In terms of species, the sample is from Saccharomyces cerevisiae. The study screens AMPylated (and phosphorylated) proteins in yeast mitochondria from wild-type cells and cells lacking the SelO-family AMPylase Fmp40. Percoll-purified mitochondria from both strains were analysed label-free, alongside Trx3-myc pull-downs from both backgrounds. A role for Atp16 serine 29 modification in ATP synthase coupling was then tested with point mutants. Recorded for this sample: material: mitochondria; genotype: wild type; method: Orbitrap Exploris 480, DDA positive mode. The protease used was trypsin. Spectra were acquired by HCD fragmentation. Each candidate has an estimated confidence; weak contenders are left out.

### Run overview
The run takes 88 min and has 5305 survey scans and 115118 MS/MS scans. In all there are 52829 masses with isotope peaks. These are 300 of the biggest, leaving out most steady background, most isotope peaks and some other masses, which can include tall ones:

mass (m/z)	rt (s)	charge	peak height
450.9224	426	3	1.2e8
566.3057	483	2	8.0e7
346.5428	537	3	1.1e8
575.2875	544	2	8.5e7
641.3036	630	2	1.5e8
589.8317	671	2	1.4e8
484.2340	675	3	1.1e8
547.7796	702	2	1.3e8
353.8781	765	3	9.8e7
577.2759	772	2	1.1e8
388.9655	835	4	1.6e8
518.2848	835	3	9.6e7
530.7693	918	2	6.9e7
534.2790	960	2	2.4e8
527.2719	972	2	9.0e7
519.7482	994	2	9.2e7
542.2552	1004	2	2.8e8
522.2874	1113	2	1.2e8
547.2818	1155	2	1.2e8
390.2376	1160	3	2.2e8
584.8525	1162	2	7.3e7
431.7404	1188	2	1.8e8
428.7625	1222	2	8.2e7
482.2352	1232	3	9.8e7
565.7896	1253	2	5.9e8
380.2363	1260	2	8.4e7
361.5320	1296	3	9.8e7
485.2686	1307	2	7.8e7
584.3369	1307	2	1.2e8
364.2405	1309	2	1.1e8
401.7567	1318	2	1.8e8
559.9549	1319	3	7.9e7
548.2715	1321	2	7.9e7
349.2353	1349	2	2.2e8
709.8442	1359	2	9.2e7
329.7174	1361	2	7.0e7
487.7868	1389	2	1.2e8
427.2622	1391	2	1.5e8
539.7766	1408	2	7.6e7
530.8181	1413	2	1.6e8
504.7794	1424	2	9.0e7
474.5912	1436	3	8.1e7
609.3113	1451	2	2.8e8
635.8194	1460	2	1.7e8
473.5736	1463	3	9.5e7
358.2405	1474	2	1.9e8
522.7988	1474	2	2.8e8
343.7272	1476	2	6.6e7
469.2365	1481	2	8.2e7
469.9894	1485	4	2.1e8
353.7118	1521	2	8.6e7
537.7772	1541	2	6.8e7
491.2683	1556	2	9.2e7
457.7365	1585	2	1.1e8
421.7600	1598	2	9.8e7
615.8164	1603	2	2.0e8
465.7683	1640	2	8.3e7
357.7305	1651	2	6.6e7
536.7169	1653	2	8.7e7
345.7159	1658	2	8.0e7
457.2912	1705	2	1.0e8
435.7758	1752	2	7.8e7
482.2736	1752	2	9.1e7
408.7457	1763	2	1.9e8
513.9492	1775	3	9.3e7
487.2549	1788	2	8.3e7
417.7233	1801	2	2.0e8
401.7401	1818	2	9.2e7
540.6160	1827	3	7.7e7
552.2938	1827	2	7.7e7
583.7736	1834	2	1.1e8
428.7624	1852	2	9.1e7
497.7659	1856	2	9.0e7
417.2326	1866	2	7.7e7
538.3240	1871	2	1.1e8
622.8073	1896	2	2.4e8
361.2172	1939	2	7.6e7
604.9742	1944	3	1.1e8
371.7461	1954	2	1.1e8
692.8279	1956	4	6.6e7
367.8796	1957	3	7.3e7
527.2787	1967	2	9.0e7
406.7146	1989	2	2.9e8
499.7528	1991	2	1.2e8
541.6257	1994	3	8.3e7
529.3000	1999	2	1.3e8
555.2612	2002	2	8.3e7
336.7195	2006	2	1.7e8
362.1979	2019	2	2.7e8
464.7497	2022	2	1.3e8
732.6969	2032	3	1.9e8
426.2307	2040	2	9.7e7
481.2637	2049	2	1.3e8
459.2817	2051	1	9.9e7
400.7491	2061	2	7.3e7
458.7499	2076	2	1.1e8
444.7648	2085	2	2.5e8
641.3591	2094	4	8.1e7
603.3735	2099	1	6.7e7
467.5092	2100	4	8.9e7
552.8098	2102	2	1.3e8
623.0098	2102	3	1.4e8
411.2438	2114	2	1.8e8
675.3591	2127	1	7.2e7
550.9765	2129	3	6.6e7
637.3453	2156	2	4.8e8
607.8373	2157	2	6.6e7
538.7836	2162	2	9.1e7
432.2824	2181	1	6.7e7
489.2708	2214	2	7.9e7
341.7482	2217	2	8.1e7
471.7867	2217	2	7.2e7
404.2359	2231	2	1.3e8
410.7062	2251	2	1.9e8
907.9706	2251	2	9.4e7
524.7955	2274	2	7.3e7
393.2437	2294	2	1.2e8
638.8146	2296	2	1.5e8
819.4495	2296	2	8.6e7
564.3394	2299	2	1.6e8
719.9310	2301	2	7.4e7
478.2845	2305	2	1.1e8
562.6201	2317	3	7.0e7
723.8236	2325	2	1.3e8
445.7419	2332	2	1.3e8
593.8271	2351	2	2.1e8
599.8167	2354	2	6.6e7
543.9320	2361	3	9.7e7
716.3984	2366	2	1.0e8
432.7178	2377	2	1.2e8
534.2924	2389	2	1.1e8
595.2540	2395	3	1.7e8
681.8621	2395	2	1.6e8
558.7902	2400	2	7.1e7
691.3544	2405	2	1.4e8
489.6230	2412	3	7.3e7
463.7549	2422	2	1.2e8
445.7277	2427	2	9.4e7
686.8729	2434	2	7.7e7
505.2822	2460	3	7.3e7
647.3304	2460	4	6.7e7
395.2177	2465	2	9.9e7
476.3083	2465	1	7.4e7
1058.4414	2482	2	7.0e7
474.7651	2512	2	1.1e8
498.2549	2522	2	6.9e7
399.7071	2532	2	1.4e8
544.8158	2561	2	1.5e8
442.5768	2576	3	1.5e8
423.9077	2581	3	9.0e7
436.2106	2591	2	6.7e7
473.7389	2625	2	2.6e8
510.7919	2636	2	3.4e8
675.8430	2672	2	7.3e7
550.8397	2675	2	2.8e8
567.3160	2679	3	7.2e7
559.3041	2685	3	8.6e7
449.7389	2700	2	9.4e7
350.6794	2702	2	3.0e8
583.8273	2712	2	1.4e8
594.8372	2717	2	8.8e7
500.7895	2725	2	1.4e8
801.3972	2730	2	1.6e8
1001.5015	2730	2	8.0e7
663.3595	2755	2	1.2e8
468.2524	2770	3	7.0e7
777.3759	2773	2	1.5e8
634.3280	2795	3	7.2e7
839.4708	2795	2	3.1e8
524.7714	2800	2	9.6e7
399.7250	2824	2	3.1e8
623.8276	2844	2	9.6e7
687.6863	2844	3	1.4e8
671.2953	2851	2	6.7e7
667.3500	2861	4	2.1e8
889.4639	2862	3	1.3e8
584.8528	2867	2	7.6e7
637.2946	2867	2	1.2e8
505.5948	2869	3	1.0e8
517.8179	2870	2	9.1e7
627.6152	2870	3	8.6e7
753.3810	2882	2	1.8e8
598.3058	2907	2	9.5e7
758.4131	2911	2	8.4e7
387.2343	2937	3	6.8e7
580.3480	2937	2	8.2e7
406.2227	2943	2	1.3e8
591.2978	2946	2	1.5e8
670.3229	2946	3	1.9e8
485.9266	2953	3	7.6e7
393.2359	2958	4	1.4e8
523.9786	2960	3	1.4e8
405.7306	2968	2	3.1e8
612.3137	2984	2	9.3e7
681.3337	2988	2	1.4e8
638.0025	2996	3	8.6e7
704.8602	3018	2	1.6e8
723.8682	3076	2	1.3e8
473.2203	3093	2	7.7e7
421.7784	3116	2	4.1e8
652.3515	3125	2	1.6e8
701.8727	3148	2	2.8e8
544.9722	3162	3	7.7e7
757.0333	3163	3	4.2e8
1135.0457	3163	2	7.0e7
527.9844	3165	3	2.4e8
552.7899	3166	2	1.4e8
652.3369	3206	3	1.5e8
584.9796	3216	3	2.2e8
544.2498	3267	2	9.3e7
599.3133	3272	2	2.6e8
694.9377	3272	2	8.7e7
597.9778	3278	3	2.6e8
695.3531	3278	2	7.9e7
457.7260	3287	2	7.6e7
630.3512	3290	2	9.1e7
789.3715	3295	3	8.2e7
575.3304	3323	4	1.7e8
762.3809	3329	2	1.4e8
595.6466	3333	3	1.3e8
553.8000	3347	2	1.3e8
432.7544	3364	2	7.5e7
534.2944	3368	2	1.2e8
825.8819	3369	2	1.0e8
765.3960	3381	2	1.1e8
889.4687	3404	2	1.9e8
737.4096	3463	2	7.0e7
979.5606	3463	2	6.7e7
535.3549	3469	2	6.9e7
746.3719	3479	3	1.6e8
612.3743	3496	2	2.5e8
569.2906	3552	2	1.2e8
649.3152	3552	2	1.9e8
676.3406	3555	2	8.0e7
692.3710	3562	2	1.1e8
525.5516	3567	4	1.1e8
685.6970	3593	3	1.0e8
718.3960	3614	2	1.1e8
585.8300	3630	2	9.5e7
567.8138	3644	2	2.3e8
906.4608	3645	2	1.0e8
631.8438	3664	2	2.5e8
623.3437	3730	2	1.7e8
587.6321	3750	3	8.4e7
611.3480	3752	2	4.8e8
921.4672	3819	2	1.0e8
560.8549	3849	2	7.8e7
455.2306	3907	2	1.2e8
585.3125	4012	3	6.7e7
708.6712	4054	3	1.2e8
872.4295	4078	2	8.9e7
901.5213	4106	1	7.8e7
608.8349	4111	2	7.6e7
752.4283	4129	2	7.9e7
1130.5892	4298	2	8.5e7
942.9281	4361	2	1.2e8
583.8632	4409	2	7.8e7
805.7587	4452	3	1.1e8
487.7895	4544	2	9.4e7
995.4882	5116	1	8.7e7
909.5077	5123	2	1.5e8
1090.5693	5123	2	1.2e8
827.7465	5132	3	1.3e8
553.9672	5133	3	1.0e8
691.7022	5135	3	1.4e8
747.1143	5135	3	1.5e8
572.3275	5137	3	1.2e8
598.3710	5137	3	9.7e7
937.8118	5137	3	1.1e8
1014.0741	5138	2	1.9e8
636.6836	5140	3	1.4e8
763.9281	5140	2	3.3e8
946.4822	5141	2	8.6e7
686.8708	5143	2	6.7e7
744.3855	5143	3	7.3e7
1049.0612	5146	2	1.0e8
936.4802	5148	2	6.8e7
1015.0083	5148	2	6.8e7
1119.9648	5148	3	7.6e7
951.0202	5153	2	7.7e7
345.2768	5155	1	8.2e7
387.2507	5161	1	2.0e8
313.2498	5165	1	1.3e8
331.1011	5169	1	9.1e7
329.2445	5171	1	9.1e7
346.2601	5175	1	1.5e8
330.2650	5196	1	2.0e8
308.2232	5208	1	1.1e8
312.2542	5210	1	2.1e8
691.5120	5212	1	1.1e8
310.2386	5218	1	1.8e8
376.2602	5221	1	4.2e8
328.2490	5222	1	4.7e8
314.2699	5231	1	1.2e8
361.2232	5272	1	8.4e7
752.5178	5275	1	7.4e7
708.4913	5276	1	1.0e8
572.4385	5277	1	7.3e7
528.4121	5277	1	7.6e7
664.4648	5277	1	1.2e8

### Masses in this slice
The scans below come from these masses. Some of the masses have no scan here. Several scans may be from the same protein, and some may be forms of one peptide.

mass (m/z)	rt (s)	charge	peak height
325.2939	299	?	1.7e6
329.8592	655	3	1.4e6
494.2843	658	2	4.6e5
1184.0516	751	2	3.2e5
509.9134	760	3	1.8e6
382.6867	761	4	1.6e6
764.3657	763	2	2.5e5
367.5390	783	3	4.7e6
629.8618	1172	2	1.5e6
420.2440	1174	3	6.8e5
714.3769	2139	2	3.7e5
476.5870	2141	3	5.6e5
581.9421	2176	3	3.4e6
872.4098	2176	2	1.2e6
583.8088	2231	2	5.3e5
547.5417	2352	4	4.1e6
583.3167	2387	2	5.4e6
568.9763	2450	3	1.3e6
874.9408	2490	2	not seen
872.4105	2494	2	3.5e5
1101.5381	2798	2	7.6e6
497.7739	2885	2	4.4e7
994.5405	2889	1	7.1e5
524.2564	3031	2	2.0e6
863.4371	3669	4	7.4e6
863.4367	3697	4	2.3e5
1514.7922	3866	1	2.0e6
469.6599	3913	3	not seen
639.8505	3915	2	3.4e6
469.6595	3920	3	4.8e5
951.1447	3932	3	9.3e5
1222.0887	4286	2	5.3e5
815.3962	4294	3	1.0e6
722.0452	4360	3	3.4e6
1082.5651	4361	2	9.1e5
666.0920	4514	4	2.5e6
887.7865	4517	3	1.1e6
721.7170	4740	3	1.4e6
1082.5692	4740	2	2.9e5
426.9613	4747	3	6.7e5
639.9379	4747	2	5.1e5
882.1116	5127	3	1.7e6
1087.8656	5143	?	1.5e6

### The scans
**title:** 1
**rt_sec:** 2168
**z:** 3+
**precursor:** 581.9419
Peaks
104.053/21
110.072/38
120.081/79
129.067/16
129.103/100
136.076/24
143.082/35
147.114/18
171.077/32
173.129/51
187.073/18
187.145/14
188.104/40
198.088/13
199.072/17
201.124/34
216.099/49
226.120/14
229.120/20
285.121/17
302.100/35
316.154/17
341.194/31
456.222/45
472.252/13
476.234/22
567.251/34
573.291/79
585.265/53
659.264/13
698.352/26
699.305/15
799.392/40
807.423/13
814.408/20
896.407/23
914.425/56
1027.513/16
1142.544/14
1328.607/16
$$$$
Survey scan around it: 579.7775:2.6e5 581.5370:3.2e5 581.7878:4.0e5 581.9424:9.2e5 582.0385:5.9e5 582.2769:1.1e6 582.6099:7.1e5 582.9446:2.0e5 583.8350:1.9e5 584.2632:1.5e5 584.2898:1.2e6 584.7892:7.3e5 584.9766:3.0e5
Peaks accounted for:
147.114	y1+
341.194	y3+
456.222	y4+
585.265	y5+
698.352	y6+
799.392	y7+
914.425	y8+
1027.513	y9+
1142.544	y10+
1328.607	y12+
216.099	b2+
129.103	y1-H2O+
567.251	y5-H2O+
896.407	y8-H2O+
198.088	b2-H2O+
199.072	b2-NH3+
285.121	b3-H2O+
699.305	b7-H2O+
188.104	a2+
173.129	int SI-CO
187.073	int DA
201.124	int SI
229.120	int ID
302.100	int DAD
316.154	int SID
110.072	imm(H)
Assignment: NTSIDADIDTIEN[Deamidated]GHK (confidence 99%)
Source protein: Hexaprenyl pyrophosphate synthase, mitochondrial (COQ1, P18900)

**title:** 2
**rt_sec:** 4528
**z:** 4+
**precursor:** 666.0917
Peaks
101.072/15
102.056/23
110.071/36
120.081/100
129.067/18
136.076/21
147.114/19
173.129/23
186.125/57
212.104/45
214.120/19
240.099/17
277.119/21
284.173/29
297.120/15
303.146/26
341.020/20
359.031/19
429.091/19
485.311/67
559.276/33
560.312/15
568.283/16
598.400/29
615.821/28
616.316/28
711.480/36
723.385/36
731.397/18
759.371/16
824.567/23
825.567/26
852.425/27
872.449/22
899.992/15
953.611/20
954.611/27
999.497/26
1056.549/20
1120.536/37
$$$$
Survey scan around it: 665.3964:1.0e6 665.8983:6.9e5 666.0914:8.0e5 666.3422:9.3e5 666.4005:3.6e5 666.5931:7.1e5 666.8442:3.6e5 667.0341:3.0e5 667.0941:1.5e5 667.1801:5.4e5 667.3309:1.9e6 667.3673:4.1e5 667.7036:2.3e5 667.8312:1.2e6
Peaks accounted for:
147.114	y1+
284.173	y2+
560.312	y4+
723.385	y5+
852.425	y6+
999.497	y7+
568.283	b10++
240.099	b2-NH3+
297.120	b3-NH3+
559.276	b10-H2O++
615.821	b11-H2O++
616.316	b11-NH3++
101.072	a1+
277.119	int FE
102.056	imm(E)
110.071	imm(H)
120.081	imm(F)
136.076	imm(Y)
Assignment: QQGLQLSHDQIIETAFEYYIHK (confidence 90%)
Source protein: Hexaprenyl pyrophosphate synthase, mitochondrial (COQ1, P18900)

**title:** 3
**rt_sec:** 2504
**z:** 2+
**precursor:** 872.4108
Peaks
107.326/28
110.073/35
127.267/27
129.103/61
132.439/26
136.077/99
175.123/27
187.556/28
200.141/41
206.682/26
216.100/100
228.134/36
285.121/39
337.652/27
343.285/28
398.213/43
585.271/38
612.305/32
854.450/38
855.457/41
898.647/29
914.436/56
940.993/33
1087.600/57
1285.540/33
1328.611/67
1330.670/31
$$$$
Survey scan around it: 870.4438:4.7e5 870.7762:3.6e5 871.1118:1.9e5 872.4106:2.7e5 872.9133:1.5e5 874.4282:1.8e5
Peaks accounted for:
585.271	y5+
914.436	y8+
1328.611	y12+
216.100	b2+
129.103	y1-H2O+
285.121	b3-H2O+
110.073	imm(H)
Assignment: NTSIDADIDTIEN[Deamidated]GHK (confidence 45%)
Source protein: Hexaprenyl pyrophosphate synthase, mitochondrial (COQ1, P18900), if the peptide is right

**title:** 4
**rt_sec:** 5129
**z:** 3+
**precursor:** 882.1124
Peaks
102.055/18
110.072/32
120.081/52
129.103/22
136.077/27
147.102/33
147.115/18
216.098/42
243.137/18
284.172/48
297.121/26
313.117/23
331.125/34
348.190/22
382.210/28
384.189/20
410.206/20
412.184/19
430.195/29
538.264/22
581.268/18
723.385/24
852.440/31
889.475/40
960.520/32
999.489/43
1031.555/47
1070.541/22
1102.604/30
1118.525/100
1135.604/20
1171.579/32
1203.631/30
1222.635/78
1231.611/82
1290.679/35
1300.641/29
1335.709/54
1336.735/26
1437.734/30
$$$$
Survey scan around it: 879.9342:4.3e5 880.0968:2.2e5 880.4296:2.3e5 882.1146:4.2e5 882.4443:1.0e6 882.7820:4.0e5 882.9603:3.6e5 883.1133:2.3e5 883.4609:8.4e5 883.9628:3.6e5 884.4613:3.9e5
Relative to scan 2, the neutral mass is about 17.02 Da lighter. The peaks in common include scan 2's y1+, y2+, y5+, y6+ and y7+.
Peaks accounted for:
147.115	y1+
284.172	y2+
723.385	y5+
852.440	y6+
999.489	y7+
1070.541	y8+
1171.579	y9+
1300.641	y10+
297.121	b3+
410.206	b4+
538.264	b5+
1118.525	b10+
1231.611	b11+
129.103	y1-H2O+
382.210	a4+
243.137	int IE
102.055	imm(E)
110.072	imm(H)
120.081	imm(F)
136.077	imm(Y)
Assignment: [Gln->pyro-Glu]-QQGLQLSHDQIIETAFEYYIHK (confidence 99%)
Source protein: Hexaprenyl pyrophosphate synthase, mitochondrial (COQ1, P18900)

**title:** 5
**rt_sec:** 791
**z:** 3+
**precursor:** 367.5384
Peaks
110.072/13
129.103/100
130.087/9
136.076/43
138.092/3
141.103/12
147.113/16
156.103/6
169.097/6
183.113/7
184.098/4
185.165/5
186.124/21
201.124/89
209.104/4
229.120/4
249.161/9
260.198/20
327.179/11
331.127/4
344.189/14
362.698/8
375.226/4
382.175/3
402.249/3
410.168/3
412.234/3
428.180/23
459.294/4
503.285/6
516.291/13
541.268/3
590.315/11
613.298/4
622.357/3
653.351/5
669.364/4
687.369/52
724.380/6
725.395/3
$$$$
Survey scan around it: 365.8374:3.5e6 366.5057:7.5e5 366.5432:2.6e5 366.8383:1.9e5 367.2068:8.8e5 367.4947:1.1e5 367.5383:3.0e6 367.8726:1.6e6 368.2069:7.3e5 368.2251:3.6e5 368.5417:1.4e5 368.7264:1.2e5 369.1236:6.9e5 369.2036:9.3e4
Peaks accounted for:
147.113	y1+
260.198	y2+
375.226	y3+
503.285	y5+
590.315	y6+
687.369	y7+
344.189	y7++
229.120	b2+
129.103	y1-H2O+
130.087	y1-NH3+
669.364	y7-H2O+
201.124	a2+
186.124	int GK
331.127	int SGAD
428.180	int PSGAD
Assignment: DLGKPSGADLK (confidence 99%)
Source protein: Hexaprenyl pyrophosphate synthase, mitochondrial (COQ1, P18900)

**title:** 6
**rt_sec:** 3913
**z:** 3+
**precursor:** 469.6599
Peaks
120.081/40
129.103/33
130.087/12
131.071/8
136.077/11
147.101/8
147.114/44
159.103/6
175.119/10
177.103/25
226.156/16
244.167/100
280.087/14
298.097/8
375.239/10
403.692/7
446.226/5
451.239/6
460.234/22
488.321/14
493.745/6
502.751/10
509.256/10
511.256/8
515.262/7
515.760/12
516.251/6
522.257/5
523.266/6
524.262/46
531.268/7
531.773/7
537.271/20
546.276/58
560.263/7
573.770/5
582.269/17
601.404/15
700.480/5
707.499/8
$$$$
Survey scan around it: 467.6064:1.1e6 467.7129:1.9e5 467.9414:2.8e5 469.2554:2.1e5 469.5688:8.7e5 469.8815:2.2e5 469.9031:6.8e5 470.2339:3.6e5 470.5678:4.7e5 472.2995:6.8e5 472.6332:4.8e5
Peaks accounted for:
175.119	y1+
375.239	y3+
488.321	y4+
601.404	y5+
700.480	y6+
707.499	b6+
Assignment: KVRPLLVLLLSR (confidence 90%)
Source protein: Hexaprenyl pyrophosphate synthase, mitochondrial (COQ1, P18900)

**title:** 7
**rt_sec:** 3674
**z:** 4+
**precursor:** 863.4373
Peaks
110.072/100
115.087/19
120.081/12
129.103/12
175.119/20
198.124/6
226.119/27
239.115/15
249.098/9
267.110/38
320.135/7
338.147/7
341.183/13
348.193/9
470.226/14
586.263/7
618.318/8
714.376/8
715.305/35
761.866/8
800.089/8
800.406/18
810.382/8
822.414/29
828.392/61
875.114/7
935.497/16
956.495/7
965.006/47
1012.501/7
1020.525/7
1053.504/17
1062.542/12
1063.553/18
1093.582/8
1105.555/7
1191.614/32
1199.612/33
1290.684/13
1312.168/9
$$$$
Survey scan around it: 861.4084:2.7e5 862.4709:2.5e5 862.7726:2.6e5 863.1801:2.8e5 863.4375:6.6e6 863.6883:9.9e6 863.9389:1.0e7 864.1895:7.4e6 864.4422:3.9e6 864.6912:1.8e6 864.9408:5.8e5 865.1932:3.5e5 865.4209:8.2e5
Peaks accounted for:
175.119	y1+
618.318	y5+
822.414	y7+
935.497	y8+
1063.553	y9+
1191.614	y10+
1290.684	y11+
714.376	y12++
965.006	y17++
1093.582	y19++
1199.612	y21++
1312.168	y23++
875.114	y23+++
267.110	b2+
338.147	b3+
586.263	b5+
715.305	b6+
828.392	b7+
1053.504	b9+
761.866	b13++
810.382	b14++
1012.501	b18++
956.495	y17-NH3++
1020.525	y18-H2O++
249.098	b2-H2O+
320.135	b3-H2O+
239.115	a2+
198.124	int PQ-CO
226.119	int PQ
341.183	int PDK
348.193	int TVF
470.226	int PDKE
110.072	imm(H)
120.081	imm(F)
Assignment: HEATFELPQPDKEPGTVFHVQQLGFTLNDR (confidence 99%)
Source protein: GrpE protein homolog, mitochondrial (MGE1, P38523)

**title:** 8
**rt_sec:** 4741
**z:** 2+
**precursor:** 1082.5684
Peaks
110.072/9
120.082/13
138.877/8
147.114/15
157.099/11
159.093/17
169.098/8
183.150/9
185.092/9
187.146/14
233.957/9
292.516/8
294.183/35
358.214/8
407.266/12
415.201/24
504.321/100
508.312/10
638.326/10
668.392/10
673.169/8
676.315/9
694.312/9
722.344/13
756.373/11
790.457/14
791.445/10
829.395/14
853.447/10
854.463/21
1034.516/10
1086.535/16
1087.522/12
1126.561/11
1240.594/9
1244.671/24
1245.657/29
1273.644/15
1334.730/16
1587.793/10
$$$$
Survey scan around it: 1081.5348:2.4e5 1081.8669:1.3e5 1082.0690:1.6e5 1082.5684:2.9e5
Peaks accounted for:
147.114	y1+
294.183	y2+
407.266	y3+
508.312	y4+
1334.730	y12+
829.395	b7+
1086.535	b10+
722.344	b13++
110.072	imm(H)
120.082	imm(F)
159.093	imm(W)
Assignment: IGEQTHYTGVWNGLVTIFK as its M+1 isotope (confidence 75%); else IGEQTHYTGVWN[Deamidated]GLVTIFK (confidence 10%)
Deamidation and a 13C precursor both add about 1 Da.
Source protein: Mitochondrial oxaloacetate transport protein (OAC1, P32332)

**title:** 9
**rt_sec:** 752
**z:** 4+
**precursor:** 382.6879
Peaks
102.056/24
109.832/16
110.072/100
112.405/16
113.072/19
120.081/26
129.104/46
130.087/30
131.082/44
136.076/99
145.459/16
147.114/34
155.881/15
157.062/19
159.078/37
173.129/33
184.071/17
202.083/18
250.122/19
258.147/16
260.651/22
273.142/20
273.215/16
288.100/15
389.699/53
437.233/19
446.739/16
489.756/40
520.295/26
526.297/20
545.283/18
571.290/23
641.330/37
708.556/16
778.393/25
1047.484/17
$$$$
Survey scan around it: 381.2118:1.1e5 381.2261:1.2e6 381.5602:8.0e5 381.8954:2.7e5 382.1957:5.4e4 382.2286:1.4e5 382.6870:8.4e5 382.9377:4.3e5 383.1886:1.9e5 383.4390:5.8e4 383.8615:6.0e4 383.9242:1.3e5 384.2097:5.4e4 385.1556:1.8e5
Peaks accounted for:
147.114	y1+
526.297	y4+
641.330	y5+
778.393	y6+
389.699	y6++
489.756	y8++
571.290	y9++
159.078	b2+
129.104	y1-H2O+
130.087	y1-NH3+
258.147	y2-H2O+
437.233	y7-H2O++
131.082	a2+
184.071	int SN-H2O
202.083	int SN
102.056	imm(E)
110.072	imm(H)
136.076	imm(Y)
Assignment: ASNNYSLHDIHEK (confidence 99%)
Source protein: Intermediate cleaving peptidase 55 (ICP55, P40051)

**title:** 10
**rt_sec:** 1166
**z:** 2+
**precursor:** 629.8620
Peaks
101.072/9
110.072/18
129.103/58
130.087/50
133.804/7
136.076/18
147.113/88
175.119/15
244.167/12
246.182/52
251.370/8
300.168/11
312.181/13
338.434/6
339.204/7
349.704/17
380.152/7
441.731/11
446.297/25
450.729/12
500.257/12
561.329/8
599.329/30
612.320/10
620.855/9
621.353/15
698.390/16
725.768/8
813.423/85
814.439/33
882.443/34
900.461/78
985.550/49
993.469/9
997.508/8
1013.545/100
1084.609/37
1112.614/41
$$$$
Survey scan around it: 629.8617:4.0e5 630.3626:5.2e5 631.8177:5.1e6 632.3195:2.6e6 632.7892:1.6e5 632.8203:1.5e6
Peaks accounted for:
147.113	y1+
246.182	y2+
446.297	y4+
561.329	y5+
500.257	b4+
599.329	b5+
300.168	b5++
698.390	b6+
349.704	b6++
813.423	b7+
900.461	b8+
450.729	b8++
1013.545	b9+
1112.614	b10+
129.103	y1-H2O+
130.087	y1-NH3+
1084.609	y10-H2O+
882.443	b8-H2O+
441.731	b8-H2O++
985.550	a9+
620.855	parent-H2O++
621.353	parent-NH3++
101.072	imm(Q)
Assignment: RSQQVVDSLVK (confidence 99%)
Source protein: Uncharacterized protein YBL059W (YBL059W, P34224)

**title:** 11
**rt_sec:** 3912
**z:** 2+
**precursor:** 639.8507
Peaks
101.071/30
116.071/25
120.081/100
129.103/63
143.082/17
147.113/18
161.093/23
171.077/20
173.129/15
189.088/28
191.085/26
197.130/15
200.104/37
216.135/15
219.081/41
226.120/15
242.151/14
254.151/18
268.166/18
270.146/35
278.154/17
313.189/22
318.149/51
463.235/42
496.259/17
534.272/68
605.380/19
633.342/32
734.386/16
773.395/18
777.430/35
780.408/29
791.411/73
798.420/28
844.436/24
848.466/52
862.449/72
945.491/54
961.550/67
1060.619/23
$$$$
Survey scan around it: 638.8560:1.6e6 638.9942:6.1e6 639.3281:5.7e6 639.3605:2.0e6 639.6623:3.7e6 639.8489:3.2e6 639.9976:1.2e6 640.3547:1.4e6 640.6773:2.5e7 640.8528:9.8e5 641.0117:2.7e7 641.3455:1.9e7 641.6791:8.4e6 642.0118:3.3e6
Peaks accounted for:
605.380	y5+
777.430	y7+
848.466	y8+
961.550	y9+
1060.619	y10+
219.081	b2+
318.149	b3+
254.151	b3-CH4SO+
191.085	a2+
242.151	int LAG
120.081	imm(F)
Assignment: M[Oxidation]AVLAGDFLLGR (confidence 90%)
Source protein: Hexaprenyl pyrophosphate synthase, mitochondrial (COQ1, P18900)

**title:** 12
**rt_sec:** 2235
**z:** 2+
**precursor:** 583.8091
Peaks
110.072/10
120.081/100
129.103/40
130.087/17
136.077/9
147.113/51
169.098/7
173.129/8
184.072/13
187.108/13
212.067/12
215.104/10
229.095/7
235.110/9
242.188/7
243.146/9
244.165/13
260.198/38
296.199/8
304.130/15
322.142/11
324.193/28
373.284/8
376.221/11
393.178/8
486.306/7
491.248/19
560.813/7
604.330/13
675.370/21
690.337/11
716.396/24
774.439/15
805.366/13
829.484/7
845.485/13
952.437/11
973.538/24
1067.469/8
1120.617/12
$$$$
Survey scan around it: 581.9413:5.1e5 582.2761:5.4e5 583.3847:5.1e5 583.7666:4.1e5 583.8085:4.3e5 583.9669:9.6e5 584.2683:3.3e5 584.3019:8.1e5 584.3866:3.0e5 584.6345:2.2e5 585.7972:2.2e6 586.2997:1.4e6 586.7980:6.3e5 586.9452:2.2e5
Peaks accounted for:
147.113	y1+
376.221	y4+
491.248	y5+
604.330	y6+
675.370	y7+
774.439	y8+
322.142	b3+
393.178	b4+
129.103	y1-H2O+
130.087	y1-NH3+
304.130	b3-H2O+
235.110	int SF
120.081	imm(F)
Assignment: SSFAVALN[Deamidated]AASK (confidence 99%)
Source protein: Hexaprenyl pyrophosphate synthase, mitochondrial (COQ1, P18900)

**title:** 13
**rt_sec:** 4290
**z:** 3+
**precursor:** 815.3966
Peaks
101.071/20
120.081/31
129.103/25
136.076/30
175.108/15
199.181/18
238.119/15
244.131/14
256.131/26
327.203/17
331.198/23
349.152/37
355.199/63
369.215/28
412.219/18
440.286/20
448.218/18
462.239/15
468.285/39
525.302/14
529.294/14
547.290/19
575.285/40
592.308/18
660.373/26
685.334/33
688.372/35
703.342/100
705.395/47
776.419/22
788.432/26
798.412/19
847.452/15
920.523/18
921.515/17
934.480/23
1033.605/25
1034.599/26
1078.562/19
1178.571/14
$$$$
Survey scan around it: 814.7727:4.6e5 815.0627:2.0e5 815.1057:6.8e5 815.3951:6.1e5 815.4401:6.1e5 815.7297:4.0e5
Peaks accounted for:
776.419	y7+
847.452	y8+
934.480	y9+
1178.571	y11+
244.131	b3+
129.103	y1-H2O+
101.071	imm(Q)
120.081	imm(F)
136.076	imm(Y)
Assignment: SGVYGVQEIFNADESASINDLSK as its M+1 isotope (confidence 60%)
Source protein: Intermediate cleaving peptidase 55 (ICP55, P40051), if the peptide is right

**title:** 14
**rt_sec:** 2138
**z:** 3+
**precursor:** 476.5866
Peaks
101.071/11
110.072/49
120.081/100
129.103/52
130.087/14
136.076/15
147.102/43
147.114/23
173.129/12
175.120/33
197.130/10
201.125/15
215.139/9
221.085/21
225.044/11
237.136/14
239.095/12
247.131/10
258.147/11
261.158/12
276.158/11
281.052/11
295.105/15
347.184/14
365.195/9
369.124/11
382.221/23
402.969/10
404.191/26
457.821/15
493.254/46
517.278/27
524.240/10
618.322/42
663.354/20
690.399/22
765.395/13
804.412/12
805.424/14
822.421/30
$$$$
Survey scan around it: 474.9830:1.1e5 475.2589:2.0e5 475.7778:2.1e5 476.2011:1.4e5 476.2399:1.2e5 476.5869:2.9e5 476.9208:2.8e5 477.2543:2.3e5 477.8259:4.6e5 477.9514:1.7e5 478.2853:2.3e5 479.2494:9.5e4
Compared with scan 7, the neutral mass is about 2022.98 Da lighter. The peaks in common include that scan's y1+, y5+ and y7+.
Peaks accounted for:
175.120	y1+
404.191	y3+
517.278	y4+
618.322	y5+
765.395	y6+
822.421	y7+
237.136	b2+
365.195	b3+
493.254	b4+
247.131	b4++
663.354	b6+
804.412	y7-H2O+
347.184	b3-H2O+
197.130	int TL-H2O
215.139	int TL
101.071	imm(Q)
110.072	imm(H)
120.081	imm(F)
Assignment: HVQQLGFTLNDR (confidence 99%)
Source protein: GrpE protein homolog, mitochondrial (MGE1, P38523)

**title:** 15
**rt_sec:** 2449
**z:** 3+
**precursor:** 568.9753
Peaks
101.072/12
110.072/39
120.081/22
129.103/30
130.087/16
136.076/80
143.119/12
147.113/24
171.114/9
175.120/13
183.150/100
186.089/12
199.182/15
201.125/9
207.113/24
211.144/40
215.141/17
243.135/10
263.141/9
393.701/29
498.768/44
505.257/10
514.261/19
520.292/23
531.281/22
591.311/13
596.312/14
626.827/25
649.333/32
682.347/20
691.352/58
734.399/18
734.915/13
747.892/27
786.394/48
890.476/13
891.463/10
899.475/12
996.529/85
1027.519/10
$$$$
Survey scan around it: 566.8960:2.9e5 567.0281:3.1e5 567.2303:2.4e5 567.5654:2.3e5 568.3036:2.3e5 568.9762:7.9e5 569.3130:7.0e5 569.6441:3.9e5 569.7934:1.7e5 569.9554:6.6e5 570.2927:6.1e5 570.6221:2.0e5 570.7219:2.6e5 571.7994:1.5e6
Peaks accounted for:
263.141	y2+
520.292	y4+
649.333	y5+
786.394	y6+
393.701	y6++
899.475	y7+
996.529	y8+
498.768	y8++
591.311	y10++
626.827	y11++
691.352	y12++
747.892	y13++
531.281	y14+++
211.144	b2+
682.347	y12-H2O++
183.150	a2+
186.089	int GQ
215.141	int IE-CO
243.135	int IE
734.399	int PLHETR
101.072	imm(Q)
110.072	imm(H)
120.081	imm(F)
Assignment: IPIEAGQPLHETRPF (confidence 99%)
Source protein: Intermediate cleaving peptidase 55 (ICP55, P40051)

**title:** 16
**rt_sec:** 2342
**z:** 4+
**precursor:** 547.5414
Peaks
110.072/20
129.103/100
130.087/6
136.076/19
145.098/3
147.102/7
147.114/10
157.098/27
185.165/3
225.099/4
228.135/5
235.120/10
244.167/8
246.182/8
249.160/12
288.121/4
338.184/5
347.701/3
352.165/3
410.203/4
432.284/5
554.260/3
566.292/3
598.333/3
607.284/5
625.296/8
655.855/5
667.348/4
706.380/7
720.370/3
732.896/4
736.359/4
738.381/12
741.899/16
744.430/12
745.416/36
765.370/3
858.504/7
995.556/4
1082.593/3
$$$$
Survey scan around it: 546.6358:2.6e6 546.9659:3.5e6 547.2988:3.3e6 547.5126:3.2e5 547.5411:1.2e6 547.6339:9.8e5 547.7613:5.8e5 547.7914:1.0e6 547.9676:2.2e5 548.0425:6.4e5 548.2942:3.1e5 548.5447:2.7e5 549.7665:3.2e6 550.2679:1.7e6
Peaks accounted for:
147.114	y1+
244.167	y2+
347.701	y6++
129.103	y1-H2O+
130.087	y1-NH3+
738.381	b13-H2O++
249.160	a2+
110.072	imm(H)
136.076	imm(Y)
Assignment: LYPHYIGHNLGLDVHDVPK (confidence 60%)
Source protein: Intermediate cleaving peptidase 55 (ICP55, P40051), if the peptide is right

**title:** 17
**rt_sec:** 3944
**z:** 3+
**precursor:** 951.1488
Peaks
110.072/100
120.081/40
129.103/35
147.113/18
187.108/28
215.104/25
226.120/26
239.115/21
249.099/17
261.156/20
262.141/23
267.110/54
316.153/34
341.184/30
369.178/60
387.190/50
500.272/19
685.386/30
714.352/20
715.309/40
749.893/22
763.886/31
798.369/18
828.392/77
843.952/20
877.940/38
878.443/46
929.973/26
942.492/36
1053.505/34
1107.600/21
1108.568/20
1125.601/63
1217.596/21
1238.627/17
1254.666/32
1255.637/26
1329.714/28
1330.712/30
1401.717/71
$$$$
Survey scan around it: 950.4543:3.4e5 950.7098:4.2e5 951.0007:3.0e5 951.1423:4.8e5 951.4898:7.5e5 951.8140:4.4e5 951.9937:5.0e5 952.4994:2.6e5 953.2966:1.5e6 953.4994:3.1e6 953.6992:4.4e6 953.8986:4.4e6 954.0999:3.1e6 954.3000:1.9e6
Against scan 7, the neutral mass is about 599.30 Da lighter. Shared peaks include scan 7's b2+, b6+, b7+ and b9+.
Peaks accounted for:
1329.714	y12+
267.110	b2+
715.309	b6+
828.392	b7+
1053.505	b9+
249.099	b2-H2O+
239.115	a2+
341.184	int PDK
110.072	imm(H)
120.081	imm(F)
1330.712	y12+ isotope
Assignment: HEATFELPQPDKEPGTVFHVQQLGF (confidence 60%)
Source protein: GrpE protein homolog, mitochondrial (MGE1, P38523), if the peptide is right

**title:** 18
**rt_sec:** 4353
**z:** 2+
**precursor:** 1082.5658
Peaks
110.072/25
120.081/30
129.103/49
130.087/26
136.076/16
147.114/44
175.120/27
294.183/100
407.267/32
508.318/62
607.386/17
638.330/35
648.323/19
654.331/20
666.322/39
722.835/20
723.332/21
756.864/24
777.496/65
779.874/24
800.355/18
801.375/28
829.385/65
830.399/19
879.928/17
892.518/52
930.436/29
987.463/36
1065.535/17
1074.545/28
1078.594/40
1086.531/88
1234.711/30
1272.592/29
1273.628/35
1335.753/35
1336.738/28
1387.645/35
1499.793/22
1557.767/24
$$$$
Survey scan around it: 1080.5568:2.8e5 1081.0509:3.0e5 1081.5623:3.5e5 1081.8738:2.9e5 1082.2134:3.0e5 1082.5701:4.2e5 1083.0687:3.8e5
Peaks accounted for:
147.114	y1+
294.183	y2+
407.267	y3+
508.318	y4+
607.386	y5+
777.496	y7+
892.518	y8+
1078.594	y9+
1234.711	y11+
1335.753	y12+
666.322	b6+
829.385	b7+
930.436	b8+
987.463	b9+
1086.531	b10+
1272.592	b11+
1387.645	b12+
722.835	b13++
1557.767	b14+
129.103	y1-H2O+
130.087	y1-NH3+
648.323	b6-H2O+
638.330	a6+
110.072	imm(H)
120.081	imm(F)
136.076	imm(Y)
723.332	b13++ isotope
Assignment: IGEQTHYTGVWN[Deamidated]GLVTIFK (confidence 99%)
Source protein: Mitochondrial oxaloacetate transport protein (OAC1, P32332)

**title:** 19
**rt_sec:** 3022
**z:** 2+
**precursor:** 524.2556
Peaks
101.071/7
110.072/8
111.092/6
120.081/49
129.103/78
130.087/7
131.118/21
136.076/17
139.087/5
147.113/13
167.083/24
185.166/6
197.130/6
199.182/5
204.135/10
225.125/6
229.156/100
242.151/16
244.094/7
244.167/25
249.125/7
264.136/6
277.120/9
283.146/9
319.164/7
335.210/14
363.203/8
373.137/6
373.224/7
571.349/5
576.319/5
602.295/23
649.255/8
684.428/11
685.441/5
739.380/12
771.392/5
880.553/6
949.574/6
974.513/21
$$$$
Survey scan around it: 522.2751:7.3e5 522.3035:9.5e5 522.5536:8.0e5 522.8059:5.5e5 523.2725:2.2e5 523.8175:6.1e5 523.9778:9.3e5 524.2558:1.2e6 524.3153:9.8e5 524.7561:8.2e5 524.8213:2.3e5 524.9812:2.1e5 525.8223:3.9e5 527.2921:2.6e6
Peaks accounted for:
229.156	y2+
771.392	y7+
277.120	b2+
649.255	b5+
249.125	a2+
373.137	int EDQ
101.071	imm(Q)
120.081	imm(F)
Assignment: FEEDQVAPL (confidence 90%)
Source protein: Intermediate cleaving peptidase 55 (ICP55, P40051)

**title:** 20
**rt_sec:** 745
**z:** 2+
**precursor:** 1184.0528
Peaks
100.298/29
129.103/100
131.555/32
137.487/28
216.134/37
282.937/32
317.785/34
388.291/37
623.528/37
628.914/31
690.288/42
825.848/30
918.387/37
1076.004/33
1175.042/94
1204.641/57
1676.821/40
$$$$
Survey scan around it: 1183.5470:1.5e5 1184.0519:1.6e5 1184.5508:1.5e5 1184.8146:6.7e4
Peaks accounted for:
388.291	y3+
1204.641	y10+
1676.821	y14+
690.288	b6+
918.387	b8+
129.103	y1-H2O+
1175.042	parent-NH3++
216.134	int SK
Assignment: SEESKENNEDLTEEQSEIKK as its M+1 isotope (confidence 55%)
Source protein: GrpE protein homolog, mitochondrial (MGE1, P38523), if the peptide is right

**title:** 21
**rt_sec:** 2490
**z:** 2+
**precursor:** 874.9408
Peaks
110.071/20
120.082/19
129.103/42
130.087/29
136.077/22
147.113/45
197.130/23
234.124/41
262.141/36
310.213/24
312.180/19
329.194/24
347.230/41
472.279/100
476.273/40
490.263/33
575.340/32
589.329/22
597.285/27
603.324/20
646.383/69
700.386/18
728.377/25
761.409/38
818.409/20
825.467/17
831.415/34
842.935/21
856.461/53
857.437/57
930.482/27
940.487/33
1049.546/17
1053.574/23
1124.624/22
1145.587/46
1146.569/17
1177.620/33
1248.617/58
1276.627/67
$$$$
Peaks accounted for:
147.113	y1+
262.141	y2+
472.279	y4+
603.324	y5+
818.409	y7+
831.415	b7+
930.482	b8+
1145.587	b10+
1276.627	b11+
129.103	y1-H2O+
130.087	y1-NH3+
1248.617	a11+
120.082	imm(F)
Assignment: RANNEFVVTNMPLDK as its M+1 isotope (confidence 75%)
Source protein: Uncharacterized protein YBL059W (YBL059W, P34224), if the peptide is right

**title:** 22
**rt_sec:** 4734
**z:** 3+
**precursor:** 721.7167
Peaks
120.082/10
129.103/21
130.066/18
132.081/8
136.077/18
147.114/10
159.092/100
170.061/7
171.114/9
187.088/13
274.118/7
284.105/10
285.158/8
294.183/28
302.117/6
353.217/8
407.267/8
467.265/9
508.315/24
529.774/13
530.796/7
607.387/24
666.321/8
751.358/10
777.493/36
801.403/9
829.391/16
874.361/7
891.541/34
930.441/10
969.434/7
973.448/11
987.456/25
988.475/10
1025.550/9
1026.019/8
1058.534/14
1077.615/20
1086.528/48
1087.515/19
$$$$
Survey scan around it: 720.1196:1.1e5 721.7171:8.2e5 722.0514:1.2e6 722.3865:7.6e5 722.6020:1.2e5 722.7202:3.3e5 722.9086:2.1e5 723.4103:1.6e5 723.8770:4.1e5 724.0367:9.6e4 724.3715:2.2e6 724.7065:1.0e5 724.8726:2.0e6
Compared with scan 18, the neutral mass is about 0.99 Da lighter. Shared peaks include scan 18's b9+, b10+, y1+, y2+, y3+, y4+, y5+ and y7+. Moved by the same mass: that scan's y8+ to 891.541, y9+ to 1077.615.
Peaks accounted for:
147.114	y1+
294.183	y2+
407.267	y3+
508.315	y4+
607.387	y5+
777.493	y7+
891.541	y8+
1077.615	y9+
171.114	b2+
666.321	b6+
829.391	b7+
930.441	b8+
987.456	b9+
1086.528	b10+
129.103	y1-H2O+
530.796	y9-NH3++
969.434	b9-H2O+
1058.534	a10+
285.158	int NGL
120.082	imm(F)
136.077	imm(Y)
159.092	imm(W)
Assignment: IGEQTHYTGVWNGLVTIFK (confidence 99%)
Source protein: Mitochondrial oxaloacetate transport protein (OAC1, P32332)

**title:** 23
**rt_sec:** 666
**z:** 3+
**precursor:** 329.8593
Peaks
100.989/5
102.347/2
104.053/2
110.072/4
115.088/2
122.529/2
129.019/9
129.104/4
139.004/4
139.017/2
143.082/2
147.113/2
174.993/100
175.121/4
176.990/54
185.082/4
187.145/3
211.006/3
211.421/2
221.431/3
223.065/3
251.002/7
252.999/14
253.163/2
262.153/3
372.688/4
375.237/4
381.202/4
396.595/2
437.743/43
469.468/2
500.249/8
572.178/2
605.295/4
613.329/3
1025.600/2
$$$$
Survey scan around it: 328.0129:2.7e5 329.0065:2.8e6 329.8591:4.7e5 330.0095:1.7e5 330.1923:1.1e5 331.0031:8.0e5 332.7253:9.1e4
Peaks accounted for:
175.121	y1+
262.153	y2+
375.237	y3+
605.295	y5+
381.202	y6++
437.743	y7++
613.329	b5+
372.688	y6-NH3++
500.249	int LRDD
Assignment: ILRDDISR (confidence 99%)
Source protein: BolA-like protein 3 (BOL3, P39724)

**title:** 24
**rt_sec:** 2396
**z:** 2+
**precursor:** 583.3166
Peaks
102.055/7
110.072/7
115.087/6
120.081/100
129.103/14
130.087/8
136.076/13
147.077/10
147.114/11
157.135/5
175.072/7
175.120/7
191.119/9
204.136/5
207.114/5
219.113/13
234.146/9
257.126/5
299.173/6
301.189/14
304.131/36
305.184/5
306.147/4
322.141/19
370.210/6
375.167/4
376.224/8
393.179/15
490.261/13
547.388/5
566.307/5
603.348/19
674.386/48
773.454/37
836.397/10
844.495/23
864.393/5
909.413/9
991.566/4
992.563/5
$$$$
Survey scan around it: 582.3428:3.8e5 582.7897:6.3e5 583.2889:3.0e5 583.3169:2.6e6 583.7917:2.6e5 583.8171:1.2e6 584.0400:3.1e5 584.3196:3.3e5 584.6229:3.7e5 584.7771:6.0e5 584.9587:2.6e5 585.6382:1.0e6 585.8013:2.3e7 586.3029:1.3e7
Relative to scan 12, this peptide measures about 0.98 Da lighter. Shared peaks include that scan's b3+, b4+, y1+ and y4+. Moved by the same mass: that scan's y5+ to 490.261, y6+ to 603.348, y7+ to 674.386, y8+ to 773.454.
Peaks accounted for:
147.114	y1+
234.146	y2+
305.184	y3+
376.224	y4+
490.261	y5+
603.348	y6+
674.386	y7+
773.454	y8+
844.495	y9+
991.566	y10+
175.072	b2+
322.141	b3+
393.179	b4+
129.103	y1-H2O+
130.087	y1-NH3+
304.131	b3-H2O+
375.167	b4-H2O+
147.077	a2+
191.119	int FA-CO
219.113	int FA
257.126	int NAA
299.173	int ALN
306.147	int SFA
370.210	int ALNA
120.081	imm(F)
992.563	y10+ isotope
Assignment: SSFAVALNAASK (confidence 99%)
Source protein: Hexaprenyl pyrophosphate synthase, mitochondrial (COQ1, P18900)

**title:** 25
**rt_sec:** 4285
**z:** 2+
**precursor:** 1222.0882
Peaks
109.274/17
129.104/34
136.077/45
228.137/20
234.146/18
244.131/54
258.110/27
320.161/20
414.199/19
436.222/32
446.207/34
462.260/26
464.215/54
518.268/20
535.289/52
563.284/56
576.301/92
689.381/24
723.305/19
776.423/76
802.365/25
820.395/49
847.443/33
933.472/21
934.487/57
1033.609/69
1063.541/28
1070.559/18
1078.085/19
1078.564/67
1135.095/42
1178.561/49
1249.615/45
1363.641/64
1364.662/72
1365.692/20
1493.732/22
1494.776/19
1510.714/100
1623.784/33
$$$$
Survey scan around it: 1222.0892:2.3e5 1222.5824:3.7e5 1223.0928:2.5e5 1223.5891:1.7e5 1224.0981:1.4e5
Peaks accounted for:
234.146	y2+
462.260	y4+
576.301	y5+
689.381	y6+
776.423	y7+
847.443	y8+
934.487	y9+
1063.541	y10+
1178.561	y11+
1249.615	y12+
1363.641	y13+
1510.714	y14+
1623.784	y15+
244.131	b3+
464.215	b5+
563.284	b6+
820.395	b8+
933.472	b9+
129.104	y1-H2O+
446.207	b5-H2O+
802.365	b8-H2O+
436.222	a5+
535.289	a6+
228.137	int VQ
258.110	int QE
320.161	int GVY
414.199	int GVQE
136.077	imm(Y)
Assignment: SGVYGVQEIFNADESASINDLSK (confidence 99%)
Source protein: Intermediate cleaving peptidase 55 (ICP55, P40051)

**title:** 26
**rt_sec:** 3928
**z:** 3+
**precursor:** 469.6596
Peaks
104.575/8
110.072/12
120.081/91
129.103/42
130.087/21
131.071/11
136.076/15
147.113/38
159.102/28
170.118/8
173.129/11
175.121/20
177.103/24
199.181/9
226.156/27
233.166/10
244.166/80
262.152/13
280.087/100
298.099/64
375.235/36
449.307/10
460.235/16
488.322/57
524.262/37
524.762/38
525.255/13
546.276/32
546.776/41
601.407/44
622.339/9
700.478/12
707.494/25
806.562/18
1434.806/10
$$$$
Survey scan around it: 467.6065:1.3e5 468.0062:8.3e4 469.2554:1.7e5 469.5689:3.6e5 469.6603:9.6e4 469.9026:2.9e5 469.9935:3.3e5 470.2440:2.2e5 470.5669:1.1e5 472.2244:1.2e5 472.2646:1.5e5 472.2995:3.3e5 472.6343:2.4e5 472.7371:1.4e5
The same precursor as scan 6 and at about the same time. Recurring here: scan 6's b6+, y1+, y3+, y4+, y5+ and y6+.
Peaks accounted for:
175.121	y1+
262.152	y2+
375.235	y3+
488.322	y4+
601.407	y5+
700.478	y6+
707.494	b6+
806.562	b7+
Assignment: KVRPLLVLLLSR (confidence 99%)
Source protein: Hexaprenyl pyrophosphate synthase, mitochondrial (COQ1, P18900)

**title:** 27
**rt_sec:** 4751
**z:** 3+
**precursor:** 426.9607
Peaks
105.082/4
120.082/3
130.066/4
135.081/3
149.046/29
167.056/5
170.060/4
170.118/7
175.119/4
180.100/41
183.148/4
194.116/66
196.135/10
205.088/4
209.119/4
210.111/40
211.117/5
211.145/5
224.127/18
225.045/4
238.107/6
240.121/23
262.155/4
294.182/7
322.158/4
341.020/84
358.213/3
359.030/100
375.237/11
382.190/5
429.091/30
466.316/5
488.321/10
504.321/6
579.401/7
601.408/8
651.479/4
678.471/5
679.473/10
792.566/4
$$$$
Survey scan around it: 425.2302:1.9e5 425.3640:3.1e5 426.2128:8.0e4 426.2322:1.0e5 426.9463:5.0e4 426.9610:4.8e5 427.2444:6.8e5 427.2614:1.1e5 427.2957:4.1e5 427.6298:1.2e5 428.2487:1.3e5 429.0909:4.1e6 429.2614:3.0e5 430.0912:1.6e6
Relative to scan 26, this peptide measures about 128.10 Da lighter. Shared peaks include that scan's y1+, y2+, y3+, y4+ and y5+. Shifted by that mass: scan 26's b6+ to 579.401 (b5+ here), b7+ to 678.471 (b6+ here).
Peaks accounted for:
175.119	y1+
262.155	y2+
375.237	y3+
488.321	y4+
601.408	y5+
466.316	b4+
579.401	b5+
678.471	b6+
358.213	y3-NH3+
Assignment: VRPLLVLLLSR (confidence 90%)
Source protein: Hexaprenyl pyrophosphate synthase, mitochondrial (COQ1, P18900)

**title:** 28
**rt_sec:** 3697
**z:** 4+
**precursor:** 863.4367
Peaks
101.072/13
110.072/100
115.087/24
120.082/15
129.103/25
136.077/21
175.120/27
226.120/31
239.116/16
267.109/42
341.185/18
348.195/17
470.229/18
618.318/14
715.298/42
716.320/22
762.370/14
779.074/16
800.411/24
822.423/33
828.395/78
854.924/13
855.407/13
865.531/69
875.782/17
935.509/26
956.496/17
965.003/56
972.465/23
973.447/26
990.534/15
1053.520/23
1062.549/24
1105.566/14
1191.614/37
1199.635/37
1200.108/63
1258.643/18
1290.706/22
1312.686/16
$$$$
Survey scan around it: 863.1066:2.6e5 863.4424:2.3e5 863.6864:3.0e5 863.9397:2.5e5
Same precursor as scan 7 and at about the same time. Recurring here: that scan's b9+, y1+, y5+, y7+, y8+, y10+, y11+ and y17++.
Peaks accounted for:
175.120	y1+
618.318	y5+
822.423	y7+
935.509	y8+
1191.614	y10+
1290.706	y11+
965.003	y17++
267.109	b2+
715.298	b6+
828.395	b7+
1053.520	b9+
956.496	y17-NH3++
239.116	a2+
226.120	int PQ
341.185	int PDK
348.195	int TVF
470.229	int PDKE
101.072	imm(Q)
110.072	imm(H)
120.082	imm(F)
Assignment: HEATFELPQPDKEPGTVFHVQQLGFTLNDR (confidence 90%)
Source protein: GrpE protein homolog, mitochondrial (MGE1, P38523)

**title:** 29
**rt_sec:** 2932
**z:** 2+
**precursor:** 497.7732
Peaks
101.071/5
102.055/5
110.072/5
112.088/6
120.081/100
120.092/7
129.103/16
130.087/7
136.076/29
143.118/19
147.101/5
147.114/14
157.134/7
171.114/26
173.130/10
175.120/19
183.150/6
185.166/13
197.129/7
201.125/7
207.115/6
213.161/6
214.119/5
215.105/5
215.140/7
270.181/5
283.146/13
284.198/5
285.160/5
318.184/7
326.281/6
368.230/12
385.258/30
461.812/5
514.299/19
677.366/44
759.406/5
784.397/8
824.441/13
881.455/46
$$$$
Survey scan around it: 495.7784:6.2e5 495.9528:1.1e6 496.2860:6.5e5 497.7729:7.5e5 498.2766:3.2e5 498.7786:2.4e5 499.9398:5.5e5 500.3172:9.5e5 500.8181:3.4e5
Peaks accounted for:
175.120	y1+
385.258	y3+
514.299	y4+
677.366	y5+
824.441	y6+
881.455	y7+
171.114	b2+
318.184	b3+
368.230	y3-NH3+
143.118	a2+
102.055	imm(E)
112.088	imm(R-NH3)
120.081	imm(F)
136.076	imm(Y)
Assignment: LGFYEPIR (confidence 99%)
Source protein: Mitochondrial oxaloacetate transport protein (OAC1, P32332)

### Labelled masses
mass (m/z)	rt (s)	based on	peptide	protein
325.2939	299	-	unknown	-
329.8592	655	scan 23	ILRDDISR	BOL3
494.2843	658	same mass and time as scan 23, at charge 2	ILRDDISR	BOL3
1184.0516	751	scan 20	SEESKENNEDLTEEQSEIKK as its M+1 isotope (uncertain)	MGE1, if the peptide is right
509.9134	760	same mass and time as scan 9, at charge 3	ASNNYSLHDIHEK	ICP55
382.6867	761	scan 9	ASNNYSLHDIHEK	ICP55
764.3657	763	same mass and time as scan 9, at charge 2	ASNNYSLHDIHEK	ICP55
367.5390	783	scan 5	DLGKPSGADLK	COQ1
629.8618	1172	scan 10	RSQQVVDSLVK	YBL059W
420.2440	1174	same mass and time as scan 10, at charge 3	RSQQVVDSLVK	YBL059W
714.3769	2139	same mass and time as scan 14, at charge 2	HVQQLGFTLNDR	MGE1
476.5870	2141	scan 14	HVQQLGFTLNDR	MGE1
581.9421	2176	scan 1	NTSIDADIDTIEN[Deamidated]GHK	COQ1
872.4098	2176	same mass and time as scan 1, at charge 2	NTSIDADIDTIEN[Deamidated]GHK	COQ1
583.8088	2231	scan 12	SSFAVALN[Deamidated]AASK	COQ1
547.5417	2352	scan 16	LYPHYIGHNLGLDVHDVPK (uncertain)	ICP55, if the peptide is right
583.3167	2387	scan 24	SSFAVALNAASK	COQ1
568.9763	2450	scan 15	IPIEAGQPLHETRPF	ICP55
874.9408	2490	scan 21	RANNEFVVTNMPLDK as its M+1 isotope (uncertain)	YBL059W, if the peptide is right
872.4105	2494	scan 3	NTSIDADIDTIEN[Deamidated]GHK (only a guess)	COQ1, if the peptide is right
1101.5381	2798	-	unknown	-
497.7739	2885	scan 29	LGFYEPIR	OAC1
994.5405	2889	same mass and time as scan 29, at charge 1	LGFYEPIR	OAC1
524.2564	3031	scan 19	FEEDQVAPL	ICP55
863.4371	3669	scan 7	HEATFELPQPDKEPGTVFHVQQLGFTLNDR	MGE1
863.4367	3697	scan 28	HEATFELPQPDKEPGTVFHVQQLGFTLNDR	MGE1
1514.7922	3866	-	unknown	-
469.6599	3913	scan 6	KVRPLLVLLLSR	COQ1
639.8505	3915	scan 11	M[Oxidation]AVLAGDFLLGR	COQ1
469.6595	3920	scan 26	KVRPLLVLLLSR	COQ1
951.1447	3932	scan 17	HEATFELPQPDKEPGTVFHVQQLGF (uncertain)	MGE1, if the peptide is right
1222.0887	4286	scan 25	SGVYGVQEIFNADESASINDLSK	ICP55
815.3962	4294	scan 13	SGVYGVQEIFNADESASINDLSK as its M+1 isotope (uncertain)	ICP55, if the peptide is right
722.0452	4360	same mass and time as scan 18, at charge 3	IGEQTHYTGVWN[Deamidated]GLVTIFK	OAC1
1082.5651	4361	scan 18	IGEQTHYTGVWN[Deamidated]GLVTIFK	OAC1
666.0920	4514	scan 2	QQGLQLSHDQIIETAFEYYIHK	COQ1
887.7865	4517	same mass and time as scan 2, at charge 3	QQGLQLSHDQIIETAFEYYIHK	COQ1
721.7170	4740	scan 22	IGEQTHYTGVWNGLVTIFK	OAC1
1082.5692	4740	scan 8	IGEQTHYTGVWNGLVTIFK as its M+1 isotope (uncertain)	OAC1
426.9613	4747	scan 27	VRPLLVLLLSR	COQ1
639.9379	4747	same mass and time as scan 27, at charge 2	VRPLLVLLLSR	COQ1
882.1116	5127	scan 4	[Gln->pyro-Glu]-QQGLQLSHDQIIETAFEYYIHK	COQ1
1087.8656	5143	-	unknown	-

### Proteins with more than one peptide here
- Scans 1, 2, 4, 5, 6, 11, 12, 24, 26 and 27: 7 peptides of Hexaprenyl pyrophosphate synthase, mitochondrial (COQ1, P18900). These scans cover residues 23-34, 85-96, 216-227, 261-276, 298-319 and 375-385 of its 473 residues. Scan 3 may belong here too.
- Scans 7, 14 and 28: 2 peptides of GrpE protein homolog, mitochondrial (MGE1, P38523). These scans cover residues 184-213 of its 228 residues. Scans 17 and 20 may belong here too.
- Scans 8, 18, 22 and 29: 2 peptides of Mitochondrial oxaloacetate transport protein (OAC1, P32332). These scans cover residues 102-109 and 165-183 of its 324 residues.
- Scans 9, 15, 19 and 25: 4 peptides of Intermediate cleaving peptidase 55 (ICP55, P40051). These scans cover residues 40-54, 157-179, 373-385 and 503-511 of its 511 residues. Scans 13 and 16 may belong here too.